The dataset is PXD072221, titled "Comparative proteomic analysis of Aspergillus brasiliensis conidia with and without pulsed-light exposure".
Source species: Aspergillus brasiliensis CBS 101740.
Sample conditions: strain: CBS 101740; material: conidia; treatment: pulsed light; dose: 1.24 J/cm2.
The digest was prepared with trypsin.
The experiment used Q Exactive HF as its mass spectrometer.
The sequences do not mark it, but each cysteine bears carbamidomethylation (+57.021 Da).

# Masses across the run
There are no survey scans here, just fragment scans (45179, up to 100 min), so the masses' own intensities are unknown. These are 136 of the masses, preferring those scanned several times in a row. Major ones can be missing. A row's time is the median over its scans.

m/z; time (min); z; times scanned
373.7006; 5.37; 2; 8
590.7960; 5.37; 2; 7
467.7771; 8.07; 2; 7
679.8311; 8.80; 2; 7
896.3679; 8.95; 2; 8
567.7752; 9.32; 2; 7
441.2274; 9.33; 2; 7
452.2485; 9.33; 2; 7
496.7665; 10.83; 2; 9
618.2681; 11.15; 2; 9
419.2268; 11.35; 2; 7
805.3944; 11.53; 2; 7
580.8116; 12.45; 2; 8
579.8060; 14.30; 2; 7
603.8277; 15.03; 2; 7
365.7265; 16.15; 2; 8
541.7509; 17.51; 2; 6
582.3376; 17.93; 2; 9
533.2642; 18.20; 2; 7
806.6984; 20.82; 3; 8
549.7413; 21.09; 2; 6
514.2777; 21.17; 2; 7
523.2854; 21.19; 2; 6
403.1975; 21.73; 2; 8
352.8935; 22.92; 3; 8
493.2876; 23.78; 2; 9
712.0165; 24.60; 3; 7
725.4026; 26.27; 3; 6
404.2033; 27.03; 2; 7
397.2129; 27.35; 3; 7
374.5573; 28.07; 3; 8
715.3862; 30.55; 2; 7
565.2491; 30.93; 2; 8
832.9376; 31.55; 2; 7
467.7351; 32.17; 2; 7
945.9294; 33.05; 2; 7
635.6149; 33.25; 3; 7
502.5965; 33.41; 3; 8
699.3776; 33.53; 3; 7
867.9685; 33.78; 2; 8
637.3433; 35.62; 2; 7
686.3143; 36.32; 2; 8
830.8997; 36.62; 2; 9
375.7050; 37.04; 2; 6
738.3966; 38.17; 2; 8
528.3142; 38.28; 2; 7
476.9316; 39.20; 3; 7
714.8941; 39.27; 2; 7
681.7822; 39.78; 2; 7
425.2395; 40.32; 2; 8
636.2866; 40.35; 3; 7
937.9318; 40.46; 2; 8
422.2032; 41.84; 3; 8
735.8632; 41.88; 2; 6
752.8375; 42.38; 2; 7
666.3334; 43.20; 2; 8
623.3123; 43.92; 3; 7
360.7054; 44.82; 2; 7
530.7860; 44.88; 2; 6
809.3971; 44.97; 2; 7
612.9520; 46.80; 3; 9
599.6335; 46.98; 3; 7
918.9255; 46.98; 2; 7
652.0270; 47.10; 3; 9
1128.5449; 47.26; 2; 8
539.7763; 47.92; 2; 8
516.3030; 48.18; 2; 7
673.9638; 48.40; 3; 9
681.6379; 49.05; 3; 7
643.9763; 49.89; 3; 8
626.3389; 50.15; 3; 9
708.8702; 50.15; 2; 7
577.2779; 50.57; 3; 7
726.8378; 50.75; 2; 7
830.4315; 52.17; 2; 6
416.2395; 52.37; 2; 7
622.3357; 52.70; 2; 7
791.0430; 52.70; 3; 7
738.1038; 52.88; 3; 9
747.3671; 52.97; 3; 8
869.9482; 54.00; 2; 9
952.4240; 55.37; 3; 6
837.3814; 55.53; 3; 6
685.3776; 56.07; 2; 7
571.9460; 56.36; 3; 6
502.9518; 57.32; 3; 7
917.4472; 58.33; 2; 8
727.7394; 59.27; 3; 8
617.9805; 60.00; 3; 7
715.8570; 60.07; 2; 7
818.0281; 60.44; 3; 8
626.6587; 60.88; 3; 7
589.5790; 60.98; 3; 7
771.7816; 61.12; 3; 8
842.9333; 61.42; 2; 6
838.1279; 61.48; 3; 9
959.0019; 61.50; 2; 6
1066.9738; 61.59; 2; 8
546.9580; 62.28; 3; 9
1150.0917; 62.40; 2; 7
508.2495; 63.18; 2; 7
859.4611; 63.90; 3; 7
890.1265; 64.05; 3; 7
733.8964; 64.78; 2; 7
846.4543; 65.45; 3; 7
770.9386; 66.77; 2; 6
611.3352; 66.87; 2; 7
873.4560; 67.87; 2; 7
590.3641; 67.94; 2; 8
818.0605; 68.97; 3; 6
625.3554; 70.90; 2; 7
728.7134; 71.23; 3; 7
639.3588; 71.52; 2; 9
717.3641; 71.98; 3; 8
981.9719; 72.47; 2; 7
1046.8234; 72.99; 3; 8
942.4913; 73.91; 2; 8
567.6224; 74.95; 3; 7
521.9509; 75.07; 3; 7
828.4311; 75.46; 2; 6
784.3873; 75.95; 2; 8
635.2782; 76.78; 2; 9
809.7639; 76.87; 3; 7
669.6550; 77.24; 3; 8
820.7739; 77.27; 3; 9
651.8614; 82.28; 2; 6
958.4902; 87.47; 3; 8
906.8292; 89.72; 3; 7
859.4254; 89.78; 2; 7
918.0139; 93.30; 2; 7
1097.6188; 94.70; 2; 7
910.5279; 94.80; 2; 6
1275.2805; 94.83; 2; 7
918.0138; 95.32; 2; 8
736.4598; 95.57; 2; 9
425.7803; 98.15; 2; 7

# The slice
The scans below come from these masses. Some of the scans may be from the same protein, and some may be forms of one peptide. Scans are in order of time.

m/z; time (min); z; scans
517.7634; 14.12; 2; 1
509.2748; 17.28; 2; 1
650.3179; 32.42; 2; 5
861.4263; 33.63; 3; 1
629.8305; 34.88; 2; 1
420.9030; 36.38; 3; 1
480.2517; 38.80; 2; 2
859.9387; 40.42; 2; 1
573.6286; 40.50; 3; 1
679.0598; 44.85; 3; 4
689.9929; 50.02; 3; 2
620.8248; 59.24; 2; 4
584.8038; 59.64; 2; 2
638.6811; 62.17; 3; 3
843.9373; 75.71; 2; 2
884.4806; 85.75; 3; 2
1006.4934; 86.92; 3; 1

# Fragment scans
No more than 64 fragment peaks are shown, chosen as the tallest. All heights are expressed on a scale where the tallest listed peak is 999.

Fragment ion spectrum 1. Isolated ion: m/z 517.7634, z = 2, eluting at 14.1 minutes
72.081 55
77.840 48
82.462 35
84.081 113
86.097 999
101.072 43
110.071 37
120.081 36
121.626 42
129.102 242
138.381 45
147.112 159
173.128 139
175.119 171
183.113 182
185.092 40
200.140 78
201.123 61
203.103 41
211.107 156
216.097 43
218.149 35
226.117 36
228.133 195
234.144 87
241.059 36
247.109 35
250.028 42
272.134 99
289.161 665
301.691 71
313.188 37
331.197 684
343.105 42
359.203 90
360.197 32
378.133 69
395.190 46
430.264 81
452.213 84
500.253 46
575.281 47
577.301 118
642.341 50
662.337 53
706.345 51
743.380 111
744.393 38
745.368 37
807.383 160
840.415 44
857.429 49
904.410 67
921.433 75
Top candidate: LNTEM(+15.99)VPSK, probability 99%
From: Pyruvate kinase (ASPBRDRAFT_29814, A0A1L9UMT3)
Fragment annotation:
72.081 55 immonium V
77.840 48 n/a
82.462 35 n/a
84.081 113 immonium K-17
86.097 999 immonium L/I
101.072 43 n/a
110.071 37 n/a
120.081 36 n/a
121.626 42 n/a
129.102 242 y1-18
138.381 45 n/a
147.112 159 y1
173.128 139 n/a
175.119 171 n/a
183.113 182 n/a
185.092 40 int. PS
200.140 78 a2
201.123 61 n/a
203.103 41 n/a
211.107 156 b2-17
216.097 43 int. NT
218.149 35 n/a
226.117 36 n/a
228.133 195 b2
234.144 87 y2
241.059 36 n/a
247.109 35 int. M(+15.99)V
250.028 42 n/a
272.134 99 n/a
289.161 665 n/a
301.691 71 n/a
313.188 37 y3-18
331.197 684 y3
343.105 42 n/a
359.203 90 n/a
360.197 32 n/a
378.133 69 int. TEM(+15.99)
395.190 46 y7-18(2+)
430.264 81 y4
452.213 84 y8-18(2+)
500.253 46 n/a
575.281 47 n/a
577.301 118 y5
642.341 50 y6-64
662.337 53 n/a
706.345 51 y6
743.380 111 n/a
744.393 38 n/a
745.368 37 n/a
807.383 160 y7
840.415 44 n/a
857.429 49 y8-64
904.410 67 y8-17
921.433 75 y8

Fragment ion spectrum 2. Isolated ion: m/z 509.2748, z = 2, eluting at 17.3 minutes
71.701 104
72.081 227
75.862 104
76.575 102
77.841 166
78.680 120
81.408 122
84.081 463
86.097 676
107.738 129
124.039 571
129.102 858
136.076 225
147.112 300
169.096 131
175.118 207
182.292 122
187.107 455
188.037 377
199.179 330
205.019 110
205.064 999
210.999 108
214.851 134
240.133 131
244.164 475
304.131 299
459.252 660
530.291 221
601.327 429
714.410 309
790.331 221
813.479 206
Top candidate: GM(+15.99)VIAAPGSAK, probability 99%
From: Elongation factor Tu (ASPBRDRAFT_122169, A0A1L9UQ07)
Fragment annotation:
71.701 104 n/a
72.081 227 immonium V
75.862 104 n/a
76.575 102 n/a
77.841 166 n/a
78.680 120 n/a
81.408 122 n/a
84.081 463 immonium K-17
86.097 676 immonium L/I
107.738 129 n/a
124.039 571 n/a
129.102 858 y1-18
136.076 225 n/a
147.112 300 y1
169.096 131 int. AP
175.118 207 n/a
182.292 122 n/a
187.107 455 n/a
188.037 377 n/a
199.179 330 n/a
205.019 110 n/a
205.064 999 b2
210.999 108 n/a
214.851 134 n/a
240.133 131 b3-64
244.164 475 n/a
304.131 299 b3
459.252 660 y5
530.291 221 y6
601.327 429 y7
714.410 309 y8
790.331 221 n/a
813.479 206 y9

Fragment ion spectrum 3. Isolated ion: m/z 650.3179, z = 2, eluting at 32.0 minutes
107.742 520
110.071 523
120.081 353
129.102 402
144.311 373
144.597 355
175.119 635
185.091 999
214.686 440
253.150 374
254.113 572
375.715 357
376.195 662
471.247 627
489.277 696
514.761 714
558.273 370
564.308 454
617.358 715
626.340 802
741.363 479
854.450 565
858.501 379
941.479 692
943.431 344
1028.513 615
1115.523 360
Top candidate: (+42.01)-AASSSLDHLSNR, probability 99%
From: Pyruvate kinase (ASPBRDRAFT_29814, A0A1L9UMT3)
Fragment annotation:
107.742 520 n/a
110.071 523 immonium H
120.081 353 n/a
129.102 402 n/a
144.311 373 n/a
144.597 355 n/a
175.119 635 y1
185.091 999 b2
214.686 440 n/a
253.150 374 n/a
254.113 572 b3-18
375.715 357 n/a
376.195 662 y3
471.247 627 y8(2+)
489.277 696 y4
514.761 714 y9(2+)
558.273 370 y10(2+)
564.308 454 n/a
617.358 715 n/a
626.340 802 y5
741.363 479 y6
854.450 565 y7
858.501 379 n/a
941.479 692 y8
943.431 344 n/a
1028.513 615 y9
1115.523 360 y10

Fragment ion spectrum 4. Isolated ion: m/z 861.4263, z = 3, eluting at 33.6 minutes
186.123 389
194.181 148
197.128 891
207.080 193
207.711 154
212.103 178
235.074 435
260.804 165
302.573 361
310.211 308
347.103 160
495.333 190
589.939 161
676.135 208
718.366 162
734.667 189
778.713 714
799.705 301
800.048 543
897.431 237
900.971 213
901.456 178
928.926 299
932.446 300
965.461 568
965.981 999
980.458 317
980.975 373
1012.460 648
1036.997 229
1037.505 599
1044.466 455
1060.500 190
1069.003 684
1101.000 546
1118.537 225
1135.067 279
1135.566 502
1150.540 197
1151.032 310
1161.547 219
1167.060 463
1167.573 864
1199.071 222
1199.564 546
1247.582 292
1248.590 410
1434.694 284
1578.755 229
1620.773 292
Top candidate: GKPVICATQM(+15.99)LESM(+15.99)TYNPRPTR, probability 90%
From: Pyruvate kinase (ASPBRDRAFT_29814, A0A1L9UMT3)
Fragment annotation:
186.123 389 b2
194.181 148 n/a
197.128 891 n/a
207.080 193 n/a
207.711 154 n/a
212.103 178 n/a
235.074 435 n/a
260.804 165 n/a
302.573 361 n/a
310.211 308 n/a
347.103 160 n/a
495.333 190 b5
589.939 161 n/a
676.135 208 n/a
718.366 162 n/a
734.667 189 n/a
778.713 714 n/a
799.705 301 n/a
800.048 543 n/a
897.431 237 n/a
900.971 213 n/a
901.456 178 n/a
928.926 299 y15(2+)
932.446 300 n/a
965.461 568 n/a
965.981 999 n/a
980.458 317 n/a
980.975 373 n/a
1012.460 648 y17-64(2+)
1036.997 229 n/a
1037.505 599 n/a
1044.466 455 y17(2+)
1060.500 190 n/a
1069.003 684 y18-64(2+)
1101.000 546 y18(2+)
1118.537 225 y19-64(2+)
1135.067 279 n/a
1135.566 502 n/a
1150.540 197 y19(2+)
1151.032 310 y19(2+) iso1
1161.547 219 n/a
1167.060 463 n/a
1167.573 864 n/a
1199.071 222 y20(2+)
1199.564 546 y20(2+) iso1
1247.582 292 n/a
1248.590 410 n/a
1434.694 284 n/a
1578.755 229 b14
1620.773 292 n/a

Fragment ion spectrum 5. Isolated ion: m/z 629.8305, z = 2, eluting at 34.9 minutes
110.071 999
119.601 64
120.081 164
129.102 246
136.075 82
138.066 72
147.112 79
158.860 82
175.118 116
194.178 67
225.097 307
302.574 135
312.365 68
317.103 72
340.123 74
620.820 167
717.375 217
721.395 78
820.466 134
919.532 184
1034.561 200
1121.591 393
Top candidate: HSDVVYNLVGR, probability 99%
From: NAD-dependent epimerase/dehydratase domain-containing protein (ASPBRDRAFT_40890, A0A1L9UNK9)
Fragment annotation:
110.071 999 immonium H
119.601 64 n/a
120.081 164 n/a
129.102 246 n/a
136.075 82 immonium Y
138.066 72 n/a
147.112 79 n/a
158.860 82 n/a
175.118 116 y1
194.178 67 n/a
225.097 307 b2
302.574 135 n/a
312.365 68 n/a
317.103 72 n/a
340.123 74 b3
620.820 167 p-18(2+)
717.375 217 n/a
721.395 78 y6
820.466 134 y7
919.532 184 y8
1034.561 200 y9
1121.591 393 y10

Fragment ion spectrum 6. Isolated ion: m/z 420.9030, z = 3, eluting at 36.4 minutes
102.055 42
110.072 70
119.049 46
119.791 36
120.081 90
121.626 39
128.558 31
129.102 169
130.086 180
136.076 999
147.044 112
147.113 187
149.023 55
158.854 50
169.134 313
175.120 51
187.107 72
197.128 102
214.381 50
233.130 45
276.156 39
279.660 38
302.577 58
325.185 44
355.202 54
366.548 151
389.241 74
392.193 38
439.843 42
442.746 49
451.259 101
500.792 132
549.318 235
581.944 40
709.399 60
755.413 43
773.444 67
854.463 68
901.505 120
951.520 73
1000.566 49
Top candidate: YPVQLRDLEK, probability 99%
From: 40S ribosomal protein S22 (ASPBRDRAFT_72679, A0A1L9URM4)
Fragment annotation:
102.055 42 immonium E
110.072 70 n/a
119.049 46 n/a
119.791 36 n/a
120.081 90 n/a
121.626 39 n/a
128.558 31 n/a
129.102 169 y1-18
130.086 180 y1-17
136.076 999 immonium Y
147.044 112 n/a
147.113 187 y1
149.023 55 n/a
158.854 50 n/a
169.134 313 int. PV-28
175.120 51 n/a
187.107 72 n/a
197.128 102 int. PV
214.381 50 n/a
233.130 45 a2
276.156 39 y2
279.660 38 n/a
302.577 58 n/a
325.185 44 int. PVQ
355.202 54 n/a
366.548 151 y9(3+)
389.241 74 y3
392.193 38 n/a
439.843 42 n/a
442.746 49 y7-17(2+)
451.259 101 y7(2+)
500.792 132 y8(2+)
549.318 235 y9(2+)
581.944 40 n/a
709.399 60 int. PVQLRD
755.413 43 n/a
773.444 67 y6
854.463 68 b7-18
901.505 120 y7
951.520 73 n/a
1000.566 49 y8

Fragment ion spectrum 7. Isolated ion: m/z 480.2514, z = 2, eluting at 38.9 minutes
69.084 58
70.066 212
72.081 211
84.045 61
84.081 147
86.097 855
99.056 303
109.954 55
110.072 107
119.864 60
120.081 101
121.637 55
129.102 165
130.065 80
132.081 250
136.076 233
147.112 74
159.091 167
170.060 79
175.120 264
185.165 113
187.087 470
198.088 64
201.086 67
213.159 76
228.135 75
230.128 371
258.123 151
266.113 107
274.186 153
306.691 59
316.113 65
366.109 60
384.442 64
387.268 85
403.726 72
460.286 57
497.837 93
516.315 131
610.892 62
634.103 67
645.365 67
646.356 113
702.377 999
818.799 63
Top candidate: AWGEEIVR, probability 99%
From: NAD-dependent epimerase/dehydratase domain-containing protein (ASPBRDRAFT_40890, A0A1L9UNK9)
Fragment annotation:
69.084 58 n/a
70.066 212 n/a
72.081 211 immonium V
84.045 61 immonium E-18
84.081 147 n/a
86.097 855 immonium L/I
99.056 303 n/a
109.954 55 n/a
110.072 107 n/a
119.864 60 n/a
120.081 101 n/a
121.637 55 n/a
129.102 165 n/a
130.065 80 n/a
132.081 250 n/a
136.076 233 n/a
147.112 74 n/a
159.091 167 immonium W
170.060 79 n/a
175.120 264 y1
185.165 113 int. IV-28
187.087 470 n/a
198.088 64 n/a
201.086 67 n/a
213.159 76 int. IV
228.135 75 n/a
230.128 371 a2
258.123 151 b2
266.113 107 n/a
274.186 153 y2
306.691 59 n/a
316.113 65 int. GEE
366.109 60 n/a
384.442 64 n/a
387.268 85 y3
403.726 72 n/a
460.286 57 n/a
497.837 93 n/a
516.315 131 y4
610.892 62 n/a
634.103 67 n/a
645.365 67 y5
646.356 113 n/a
702.377 999 y6
818.799 63 n/a

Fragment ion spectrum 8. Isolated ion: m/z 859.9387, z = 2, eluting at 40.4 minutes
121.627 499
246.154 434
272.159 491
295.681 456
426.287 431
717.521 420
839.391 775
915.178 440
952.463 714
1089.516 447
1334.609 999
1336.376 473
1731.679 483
Top candidate: GITISSAHIEYATEAR, probability 90%
From: Elongation factor Tu (ASPBRDRAFT_122169, A0A1L9UQ07)
Fragment annotation:
121.627 499 n/a
246.154 434 y2
272.159 491 b3
295.681 456 n/a
426.287 431 n/a
717.521 420 n/a
839.391 775 y7
915.178 440 n/a
952.463 714 y8
1089.516 447 y9
1334.609 999 y12
1336.376 473 n/a
1731.679 483 n/a

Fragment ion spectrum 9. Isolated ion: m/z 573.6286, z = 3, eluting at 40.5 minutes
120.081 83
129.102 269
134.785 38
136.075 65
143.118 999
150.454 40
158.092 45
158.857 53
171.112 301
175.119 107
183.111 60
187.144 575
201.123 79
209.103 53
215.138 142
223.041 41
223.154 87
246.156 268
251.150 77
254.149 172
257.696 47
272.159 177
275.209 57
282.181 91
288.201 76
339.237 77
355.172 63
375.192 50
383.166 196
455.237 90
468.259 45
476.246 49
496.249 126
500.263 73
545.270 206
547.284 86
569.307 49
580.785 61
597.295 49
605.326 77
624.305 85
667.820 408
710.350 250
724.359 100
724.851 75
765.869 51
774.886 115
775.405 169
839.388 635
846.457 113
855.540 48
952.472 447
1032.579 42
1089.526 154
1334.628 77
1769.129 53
Same neutral mass as scan 8, in a different charge state and at about the same time. Shared peaks include scan 8's b3, y2, y7, y8, y9 and y12.
Top candidate: GITISSAHIEYATEAR, probability 99%
From: Elongation factor Tu (ASPBRDRAFT_122169, A0A1L9UQ07)
Fragment annotation:
120.081 83 n/a
129.102 269 n/a
134.785 38 n/a
136.075 65 immonium Y
143.118 999 a2
150.454 40 n/a
158.092 45 y1-17
158.857 53 n/a
171.112 301 b2
175.119 107 y1
183.111 60 int. IS-18
187.144 575 int. IT-28
201.123 79 int. IS
209.103 53 int. AH
215.138 142 int. IT
223.041 41 n/a
223.154 87 int. HI-28
246.156 268 y2
251.150 77 int. HI
254.149 172 b3-18
257.696 47 n/a
272.159 177 b3
275.209 57 n/a
282.181 91 n/a
288.201 76 n/a
339.237 77 n/a
355.172 63 n/a
375.192 50 n/a
383.166 196 int. SSAH
455.237 90 n/a
468.259 45 n/a
476.246 49 y4
496.249 126 n/a
500.263 73 n/a
545.270 206 y9(2+)
547.284 86 y5
569.307 49 n/a
580.785 61 y10(2+)
597.295 49 n/a
605.326 77 n/a
624.305 85 y11(2+)
667.820 408 y12(2+)
710.350 250 y6
724.359 100 y13(2+)
724.851 75 n/a
765.869 51 n/a
774.886 115 y14(2+)
775.405 169 n/a
839.388 635 y7
846.457 113 n/a
855.540 48 n/a
952.472 447 y8
1032.579 42 n/a
1089.526 154 y9
1334.628 77 y12
1769.129 53 n/a

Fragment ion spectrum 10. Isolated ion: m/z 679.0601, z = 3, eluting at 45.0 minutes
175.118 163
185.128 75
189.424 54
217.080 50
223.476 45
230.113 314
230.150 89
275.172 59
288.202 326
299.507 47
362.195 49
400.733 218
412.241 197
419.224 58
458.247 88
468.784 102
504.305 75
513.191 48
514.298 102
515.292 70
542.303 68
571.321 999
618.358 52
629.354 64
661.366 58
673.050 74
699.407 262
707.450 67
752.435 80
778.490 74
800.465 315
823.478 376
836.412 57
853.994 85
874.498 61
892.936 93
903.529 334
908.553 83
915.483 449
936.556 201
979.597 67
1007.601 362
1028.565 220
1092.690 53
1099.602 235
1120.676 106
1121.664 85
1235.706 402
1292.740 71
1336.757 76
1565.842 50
Top candidate: TQVGRPLAIALDTKGPEIR, probability 99%
From: Pyruvate kinase (ASPBRDRAFT_29814, A0A1L9UMT3)
Fragment annotation:
175.118 163 y1
185.128 75 int. LA
189.424 54 n/a
217.080 50 int. DT
223.476 45 n/a
230.113 314 b2
230.150 89 int. TK
275.172 59 n/a
288.202 326 y2
299.507 47 n/a
362.195 49 n/a
400.733 218 y7(2+)
412.241 197 b8(2+)
419.224 58 n/a
458.247 88 y8(2+)
468.784 102 b9(2+)
504.305 75 b10(2+)
513.191 48 n/a
514.298 102 y4
515.292 70 n/a
542.303 68 b5
571.321 999 y5
618.358 52 b12(2+)
629.354 64 n/a
661.366 58 n/a
673.050 74 p-18(3+)
699.407 262 y6
707.450 67 n/a
752.435 80 b7
778.490 74 n/a
800.465 315 y7
823.478 376 b8
836.412 57 n/a
853.994 85 y16(2+)
874.498 61 b17(2+)
892.936 93 n/a
903.529 334 y17(2+)
908.553 83 n/a
915.483 449 y8
936.556 201 b9
979.597 67 a10
1007.601 362 b10
1028.565 220 y9
1092.690 53 a11
1099.602 235 y10
1120.676 106 b11
1121.664 85 n/a
1235.706 402 b12
1292.740 71 n/a
1336.757 76 b13
1565.842 50 n/a

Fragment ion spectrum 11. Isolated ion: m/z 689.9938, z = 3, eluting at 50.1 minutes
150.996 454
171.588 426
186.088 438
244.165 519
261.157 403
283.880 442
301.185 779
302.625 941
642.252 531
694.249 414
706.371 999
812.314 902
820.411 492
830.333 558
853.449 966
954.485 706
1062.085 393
Top candidate: M(+15.99)LHDESTVGQTFELYGPK, probability 90%
From: NAD-dependent epimerase/dehydratase domain-containing protein (ASPBRDRAFT_40890, A0A1L9UNK9)
Fragment annotation:
150.996 454 n/a
171.588 426 n/a
186.088 438 int. GQ
244.165 519 y2
261.157 403 n/a
283.880 442 n/a
301.185 779 y3
302.625 941 n/a
642.252 531 b5
694.249 414 n/a
706.371 999 y6
812.314 902 b7-18
820.411 492 n/a
830.333 558 b7
853.449 966 y7
954.485 706 y8
1062.085 393 n/a

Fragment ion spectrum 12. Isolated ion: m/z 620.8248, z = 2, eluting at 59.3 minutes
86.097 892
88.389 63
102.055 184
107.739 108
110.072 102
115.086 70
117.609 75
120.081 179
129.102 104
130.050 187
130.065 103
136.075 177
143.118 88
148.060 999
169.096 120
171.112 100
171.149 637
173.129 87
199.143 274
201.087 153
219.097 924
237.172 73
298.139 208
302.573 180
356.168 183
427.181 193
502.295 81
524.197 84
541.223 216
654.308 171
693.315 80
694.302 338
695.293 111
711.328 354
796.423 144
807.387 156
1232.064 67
Top candidate: VVPAEENLGLAE, probability 90%
From: Pyruvate kinase (ASPBRDRAFT_29814, A0A1L9UMT3)
Fragment annotation:
86.097 892 immonium L/I
88.389 63 n/a
102.055 184 immonium E
107.739 108 n/a
110.072 102 n/a
115.086 70 n/a
117.609 75 n/a
120.081 179 n/a
129.102 104 n/a
130.050 187 y1-18
130.065 103 n/a
136.075 177 n/a
143.118 88 int. LG-28
148.060 999 y1
169.096 120 int. PA
171.112 100 int. LG
171.149 637 a2
173.129 87 n/a
199.143 274 b2
201.087 153 y2-18
219.097 924 y2
237.172 73 n/a
298.139 208 int. PAE
302.573 180 n/a
356.168 183 n/a
427.181 193 int. PAEE
502.295 81 y5
524.197 84 n/a
541.223 216 int. PAEEN
654.308 171 int. PAEENL
693.315 80 n/a
694.302 338 n/a
695.293 111 n/a
711.328 354 n/a
796.423 144 n/a
807.387 156 n/a
1232.064 67 n/a

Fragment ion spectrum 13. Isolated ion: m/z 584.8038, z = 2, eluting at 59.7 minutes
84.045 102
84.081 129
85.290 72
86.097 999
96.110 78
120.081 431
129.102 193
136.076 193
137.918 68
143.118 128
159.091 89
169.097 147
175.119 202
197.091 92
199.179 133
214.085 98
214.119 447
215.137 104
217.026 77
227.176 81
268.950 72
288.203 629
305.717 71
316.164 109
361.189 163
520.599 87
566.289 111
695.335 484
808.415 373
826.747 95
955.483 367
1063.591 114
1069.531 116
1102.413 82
Top candidate: VNFIEYDLR, probability 99%
From: NAD-dependent epimerase/dehydratase domain-containing protein (ASPBRDRAFT_40890, A0A1L9UNK9)
Fragment annotation:
84.045 102 immonium E-18
84.081 129 n/a
85.290 72 n/a
86.097 999 immonium L/I
96.110 78 n/a
120.081 431 immonium F
129.102 193 n/a
136.076 193 immonium Y
137.918 68 n/a
143.118 128 n/a
159.091 89 n/a
169.097 147 n/a
175.119 202 y1
197.091 92 b2-17
199.179 133 n/a
214.085 98 n/a
214.119 447 b2
215.137 104 n/a
217.026 77 n/a
227.176 81 n/a
268.950 72 n/a
288.203 629 y2
305.717 71 n/a
316.164 109 n/a
361.189 163 b3
520.599 87 n/a
566.289 111 y4
695.335 484 y5
808.415 373 y6
826.747 95 n/a
955.483 367 y7
1063.591 114 n/a
1069.531 116 y8
1102.413 82 n/a

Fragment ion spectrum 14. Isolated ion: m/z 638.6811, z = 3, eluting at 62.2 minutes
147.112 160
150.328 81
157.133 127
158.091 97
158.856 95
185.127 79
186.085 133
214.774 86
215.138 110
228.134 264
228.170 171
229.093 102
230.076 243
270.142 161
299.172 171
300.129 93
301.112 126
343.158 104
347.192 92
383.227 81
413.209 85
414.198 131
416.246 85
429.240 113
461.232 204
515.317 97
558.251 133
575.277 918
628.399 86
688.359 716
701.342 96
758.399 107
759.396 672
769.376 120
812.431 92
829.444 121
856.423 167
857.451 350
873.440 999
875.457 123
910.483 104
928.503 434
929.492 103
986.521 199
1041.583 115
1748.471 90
Top candidate: VKTSVLNDALNAINNAEK, probability 99%
From: 40S ribosomal protein S22 (ASPBRDRAFT_72679, A0A1L9URM4)
Fragment annotation:
147.112 160 y1
150.328 81 n/a
157.133 127 int. AL-28
158.091 97 int. NA-28
158.856 95 n/a
185.127 79 int. AL
186.085 133 int. NA
214.774 86 n/a
215.138 110 n/a
228.134 264 int. LN
228.170 171 b2
229.093 102 int. NN
230.076 243 int. ND
270.142 161 n/a
299.172 171 int. ALN
300.129 93 int. NNA
301.112 126 int. NDA
343.158 104 int. LND
347.192 92 y3
383.227 81 n/a
413.209 85 int. NAIN
414.198 131 int. LNDA
416.246 85 b4
429.240 113 b8(2+)
461.232 204 y4
515.317 97 b5
558.251 133 y5-17
575.277 918 y5
628.399 86 b6
688.359 716 y6
701.342 96 n/a
758.399 107 n/a
759.396 672 y7
769.376 120 n/a
812.431 92 n/a
829.444 121 n/a
856.423 167 n/a
857.451 350 n/a
873.440 999 y8
875.457 123 b17-18(2+)
910.483 104 n/a
928.503 434 b9
929.492 103 n/a
986.521 199 y9
1041.583 115 b10
1748.471 90 n/a

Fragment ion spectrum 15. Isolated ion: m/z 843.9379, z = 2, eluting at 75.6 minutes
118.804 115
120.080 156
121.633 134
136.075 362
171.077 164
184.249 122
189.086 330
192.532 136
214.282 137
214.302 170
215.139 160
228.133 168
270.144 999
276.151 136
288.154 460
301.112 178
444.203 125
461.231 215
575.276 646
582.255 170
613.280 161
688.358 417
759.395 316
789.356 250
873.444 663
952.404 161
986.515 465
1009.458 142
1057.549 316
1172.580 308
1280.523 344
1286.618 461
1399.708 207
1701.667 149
Compared with scan 14, this peptide measures about 227.16 Da lighter. The peaks in common include that scan's y4, y5, y6, y7, y8 and y9. Shifted by that mass: that scan's b4 to 189.09 (b2 here), b5 to 288.15 (b3 here).
Top candidate: TSVLNDALNAINNAEK, probability 99%
From: 40S ribosomal protein S22 (ASPBRDRAFT_72679, A0A1L9URM4)
Fragment annotation:
118.804 115 n/a
120.080 156 n/a
121.633 134 n/a
136.075 362 n/a
171.077 164 b2-18
184.249 122 n/a
189.086 330 b2
192.532 136 n/a
214.282 137 n/a
214.302 170 n/a
215.139 160 n/a
228.133 168 int. LN
270.144 999 b3-18
276.151 136 y2
288.154 460 b3
301.112 178 int. NDA
444.203 125 y4-17
461.231 215 y4
575.276 646 y5
582.255 170 n/a
613.280 161 b6-17
688.358 417 y6
759.395 316 y7
789.356 250 n/a
873.444 663 y8
952.404 161 n/a
986.515 465 y9
1009.458 142 n/a
1057.549 316 y10
1172.580 308 y11
1280.523 344 n/a
1286.618 461 y12
1399.708 207 y13
1701.667 149 n/a

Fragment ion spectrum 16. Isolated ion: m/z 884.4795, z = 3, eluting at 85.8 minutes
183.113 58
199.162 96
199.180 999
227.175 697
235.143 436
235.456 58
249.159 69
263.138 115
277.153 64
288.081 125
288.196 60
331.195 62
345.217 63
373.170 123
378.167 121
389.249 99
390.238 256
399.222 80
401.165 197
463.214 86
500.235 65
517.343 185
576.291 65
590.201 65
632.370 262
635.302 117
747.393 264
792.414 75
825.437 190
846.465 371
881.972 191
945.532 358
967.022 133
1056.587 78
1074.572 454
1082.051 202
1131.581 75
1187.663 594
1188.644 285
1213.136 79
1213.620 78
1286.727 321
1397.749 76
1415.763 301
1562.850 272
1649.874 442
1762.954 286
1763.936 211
Top candidate: LIYVDDGILSFEVLEVVDDKTIR, probability 99%
From: Pyruvate kinase (ASPBRDRAFT_29814, A0A1L9UMT3)
Fragment annotation:
183.113 58 n/a
199.162 96 n/a
199.180 999 a2
227.175 697 b2
235.143 436 int. YV-28
235.456 58 n/a
249.159 69 int. IY-28
263.138 115 int. YV
277.153 64 int. IY
288.081 125 int. DDG
288.196 60 n/a
331.195 62 n/a
345.217 63 n/a
373.170 123 n/a
378.167 121 int. YVD
389.249 99 y3
390.238 256 b3
399.222 80 int. DGIL
401.165 197 int. DDGI
463.214 86 int. SFEV
500.235 65 n/a
517.343 185 y4
576.291 65 n/a
590.201 65 n/a
632.370 262 y5
635.302 117 n/a
747.393 264 y6
792.414 75 n/a
825.437 190 y14(2+)
846.465 371 y7
881.972 191 y15(2+)
945.532 358 y8
967.022 133 y17(2+)
1056.587 78 n/a
1074.572 454 y9
1082.051 202 y19(2+)
1131.581 75 y20(2+)
1187.663 594 y10
1188.644 285 n/a
1213.136 79 y21(2+)
1213.620 78 n/a
1286.727 321 y11
1397.749 76 y12-18
1415.763 301 y12
1562.850 272 y13
1649.874 442 y14
1762.954 286 y15
1763.936 211 n/a

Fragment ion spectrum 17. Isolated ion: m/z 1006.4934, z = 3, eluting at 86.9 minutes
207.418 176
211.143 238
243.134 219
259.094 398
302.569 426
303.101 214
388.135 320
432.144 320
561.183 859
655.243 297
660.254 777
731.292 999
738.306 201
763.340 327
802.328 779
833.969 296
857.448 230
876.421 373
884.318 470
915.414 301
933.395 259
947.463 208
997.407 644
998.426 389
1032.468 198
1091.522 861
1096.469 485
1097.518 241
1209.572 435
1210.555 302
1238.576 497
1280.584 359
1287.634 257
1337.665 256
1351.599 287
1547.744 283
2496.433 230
Top candidate: ELLTTYGFEGEETPIVFGSALCAIEDR, probability 90%
From: Elongation factor Tu (ASPBRDRAFT_122169, A0A1L9UQ07)
Fragment annotation:
207.418 176 n/a
211.143 238 n/a
243.134 219 b2
259.094 398 n/a
302.569 426 n/a
303.101 214 n/a
388.135 320 n/a
432.144 320 n/a
561.183 859 n/a
655.243 297 n/a
660.254 777 n/a
731.292 999 n/a
738.306 201 n/a
763.340 327 y6
802.328 779 n/a
833.969 296 n/a
857.448 230 n/a
876.421 373 y7
884.318 470 n/a
915.414 301 n/a
933.395 259 n/a
947.463 208 y8
997.407 644 n/a
998.426 389 n/a
1032.468 198 n/a
1091.522 861 y10
1096.469 485 n/a
1097.518 241 n/a
1209.572 435 n/a
1210.555 302 n/a
1238.576 497 y11
1280.584 359 n/a
1287.634 257 n/a
1337.665 256 y12
1351.599 287 b12-18
1547.744 283 n/a
2496.433 230 n/a

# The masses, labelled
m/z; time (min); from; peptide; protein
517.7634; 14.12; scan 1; LNTEM(+15.99)VPSK; Pyruvate kinase (A0A1L9UMT3)
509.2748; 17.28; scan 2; GM(+15.99)VIAAPGSAK; Elongation factor Tu (A0A1L9UQ07)
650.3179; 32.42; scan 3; (+42.01)-AASSSLDHLSNR; Pyruvate kinase (A0A1L9UMT3)
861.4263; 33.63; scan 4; GKPVICATQM(+15.99)LESM(+15.99)TYNPRPTR; Pyruvate kinase (A0A1L9UMT3)
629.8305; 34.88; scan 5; HSDVVYNLVGR; NAD-dependent epimerase/dehydratase domain-containing protein (A0A1L9UNK9)
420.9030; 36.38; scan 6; YPVQLRDLEK; 40S ribosomal protein S22 (A0A1L9URM4)
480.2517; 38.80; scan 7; AWGEEIVR; NAD-dependent epimerase/dehydratase domain-containing protein (A0A1L9UNK9)
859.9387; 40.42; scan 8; GITISSAHIEYATEAR; Elongation factor Tu (A0A1L9UQ07)
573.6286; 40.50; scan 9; GITISSAHIEYATEAR; Elongation factor Tu (A0A1L9UQ07)
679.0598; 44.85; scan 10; TQVGRPLAIALDTKGPEIR; Pyruvate kinase (A0A1L9UMT3)
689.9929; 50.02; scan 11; M(+15.99)LHDESTVGQTFELYGPK; NAD-dependent epimerase/dehydratase domain-containing protein (A0A1L9UNK9)
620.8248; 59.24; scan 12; VVPAEENLGLAE; Pyruvate kinase (A0A1L9UMT3)
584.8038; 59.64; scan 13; VNFIEYDLR; NAD-dependent epimerase/dehydratase domain-containing protein (A0A1L9UNK9)
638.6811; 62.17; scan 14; VKTSVLNDALNAINNAEK; 40S ribosomal protein S22 (A0A1L9URM4)
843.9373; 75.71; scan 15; TSVLNDALNAINNAEK; 40S ribosomal protein S22 (A0A1L9URM4)
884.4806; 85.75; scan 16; LIYVDDGILSFEVLEVVDDKTIR; Pyruvate kinase (A0A1L9UMT3)
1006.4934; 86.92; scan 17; ELLTTYGFEGEETPIVFGSALCAIEDR; Elongation factor Tu (A0A1L9UQ07)

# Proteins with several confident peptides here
- Scans 1, 3, 4, 10, 12 and 16: 6 peptides of Pyruvate kinase (ASPBRDRAFT_29814, A0A1L9UMT3). These scans cover residues 2-13, 22-30, 87-105, 156-178, 305-326 and 515-526 of its 526 residues.
- Scans 2, 8, 9 and 17: 3 peptides of Elongation factor Tu (ASPBRDRAFT_122169, A0A1L9UQ07). These scans cover residues 100-115, 196-222 and 333-343 of its 439 residues.
- Scans 5, 7, 11 and 13: 4 peptides of NAD-dependent epimerase/dehydratase domain-containing protein (ASPBRDRAFT_40890, A0A1L9UNK9). These scans cover residues 94-102, 113-123, 176-183 and 239-256 of its 372 residues.
- Scans 6, 14 and 15: 3 peptides of 40S ribosomal protein S22 (ASPBRDRAFT_72679, A0A1L9URM4). These scans cover residues 2-19 and 79-88 of its 130 residues.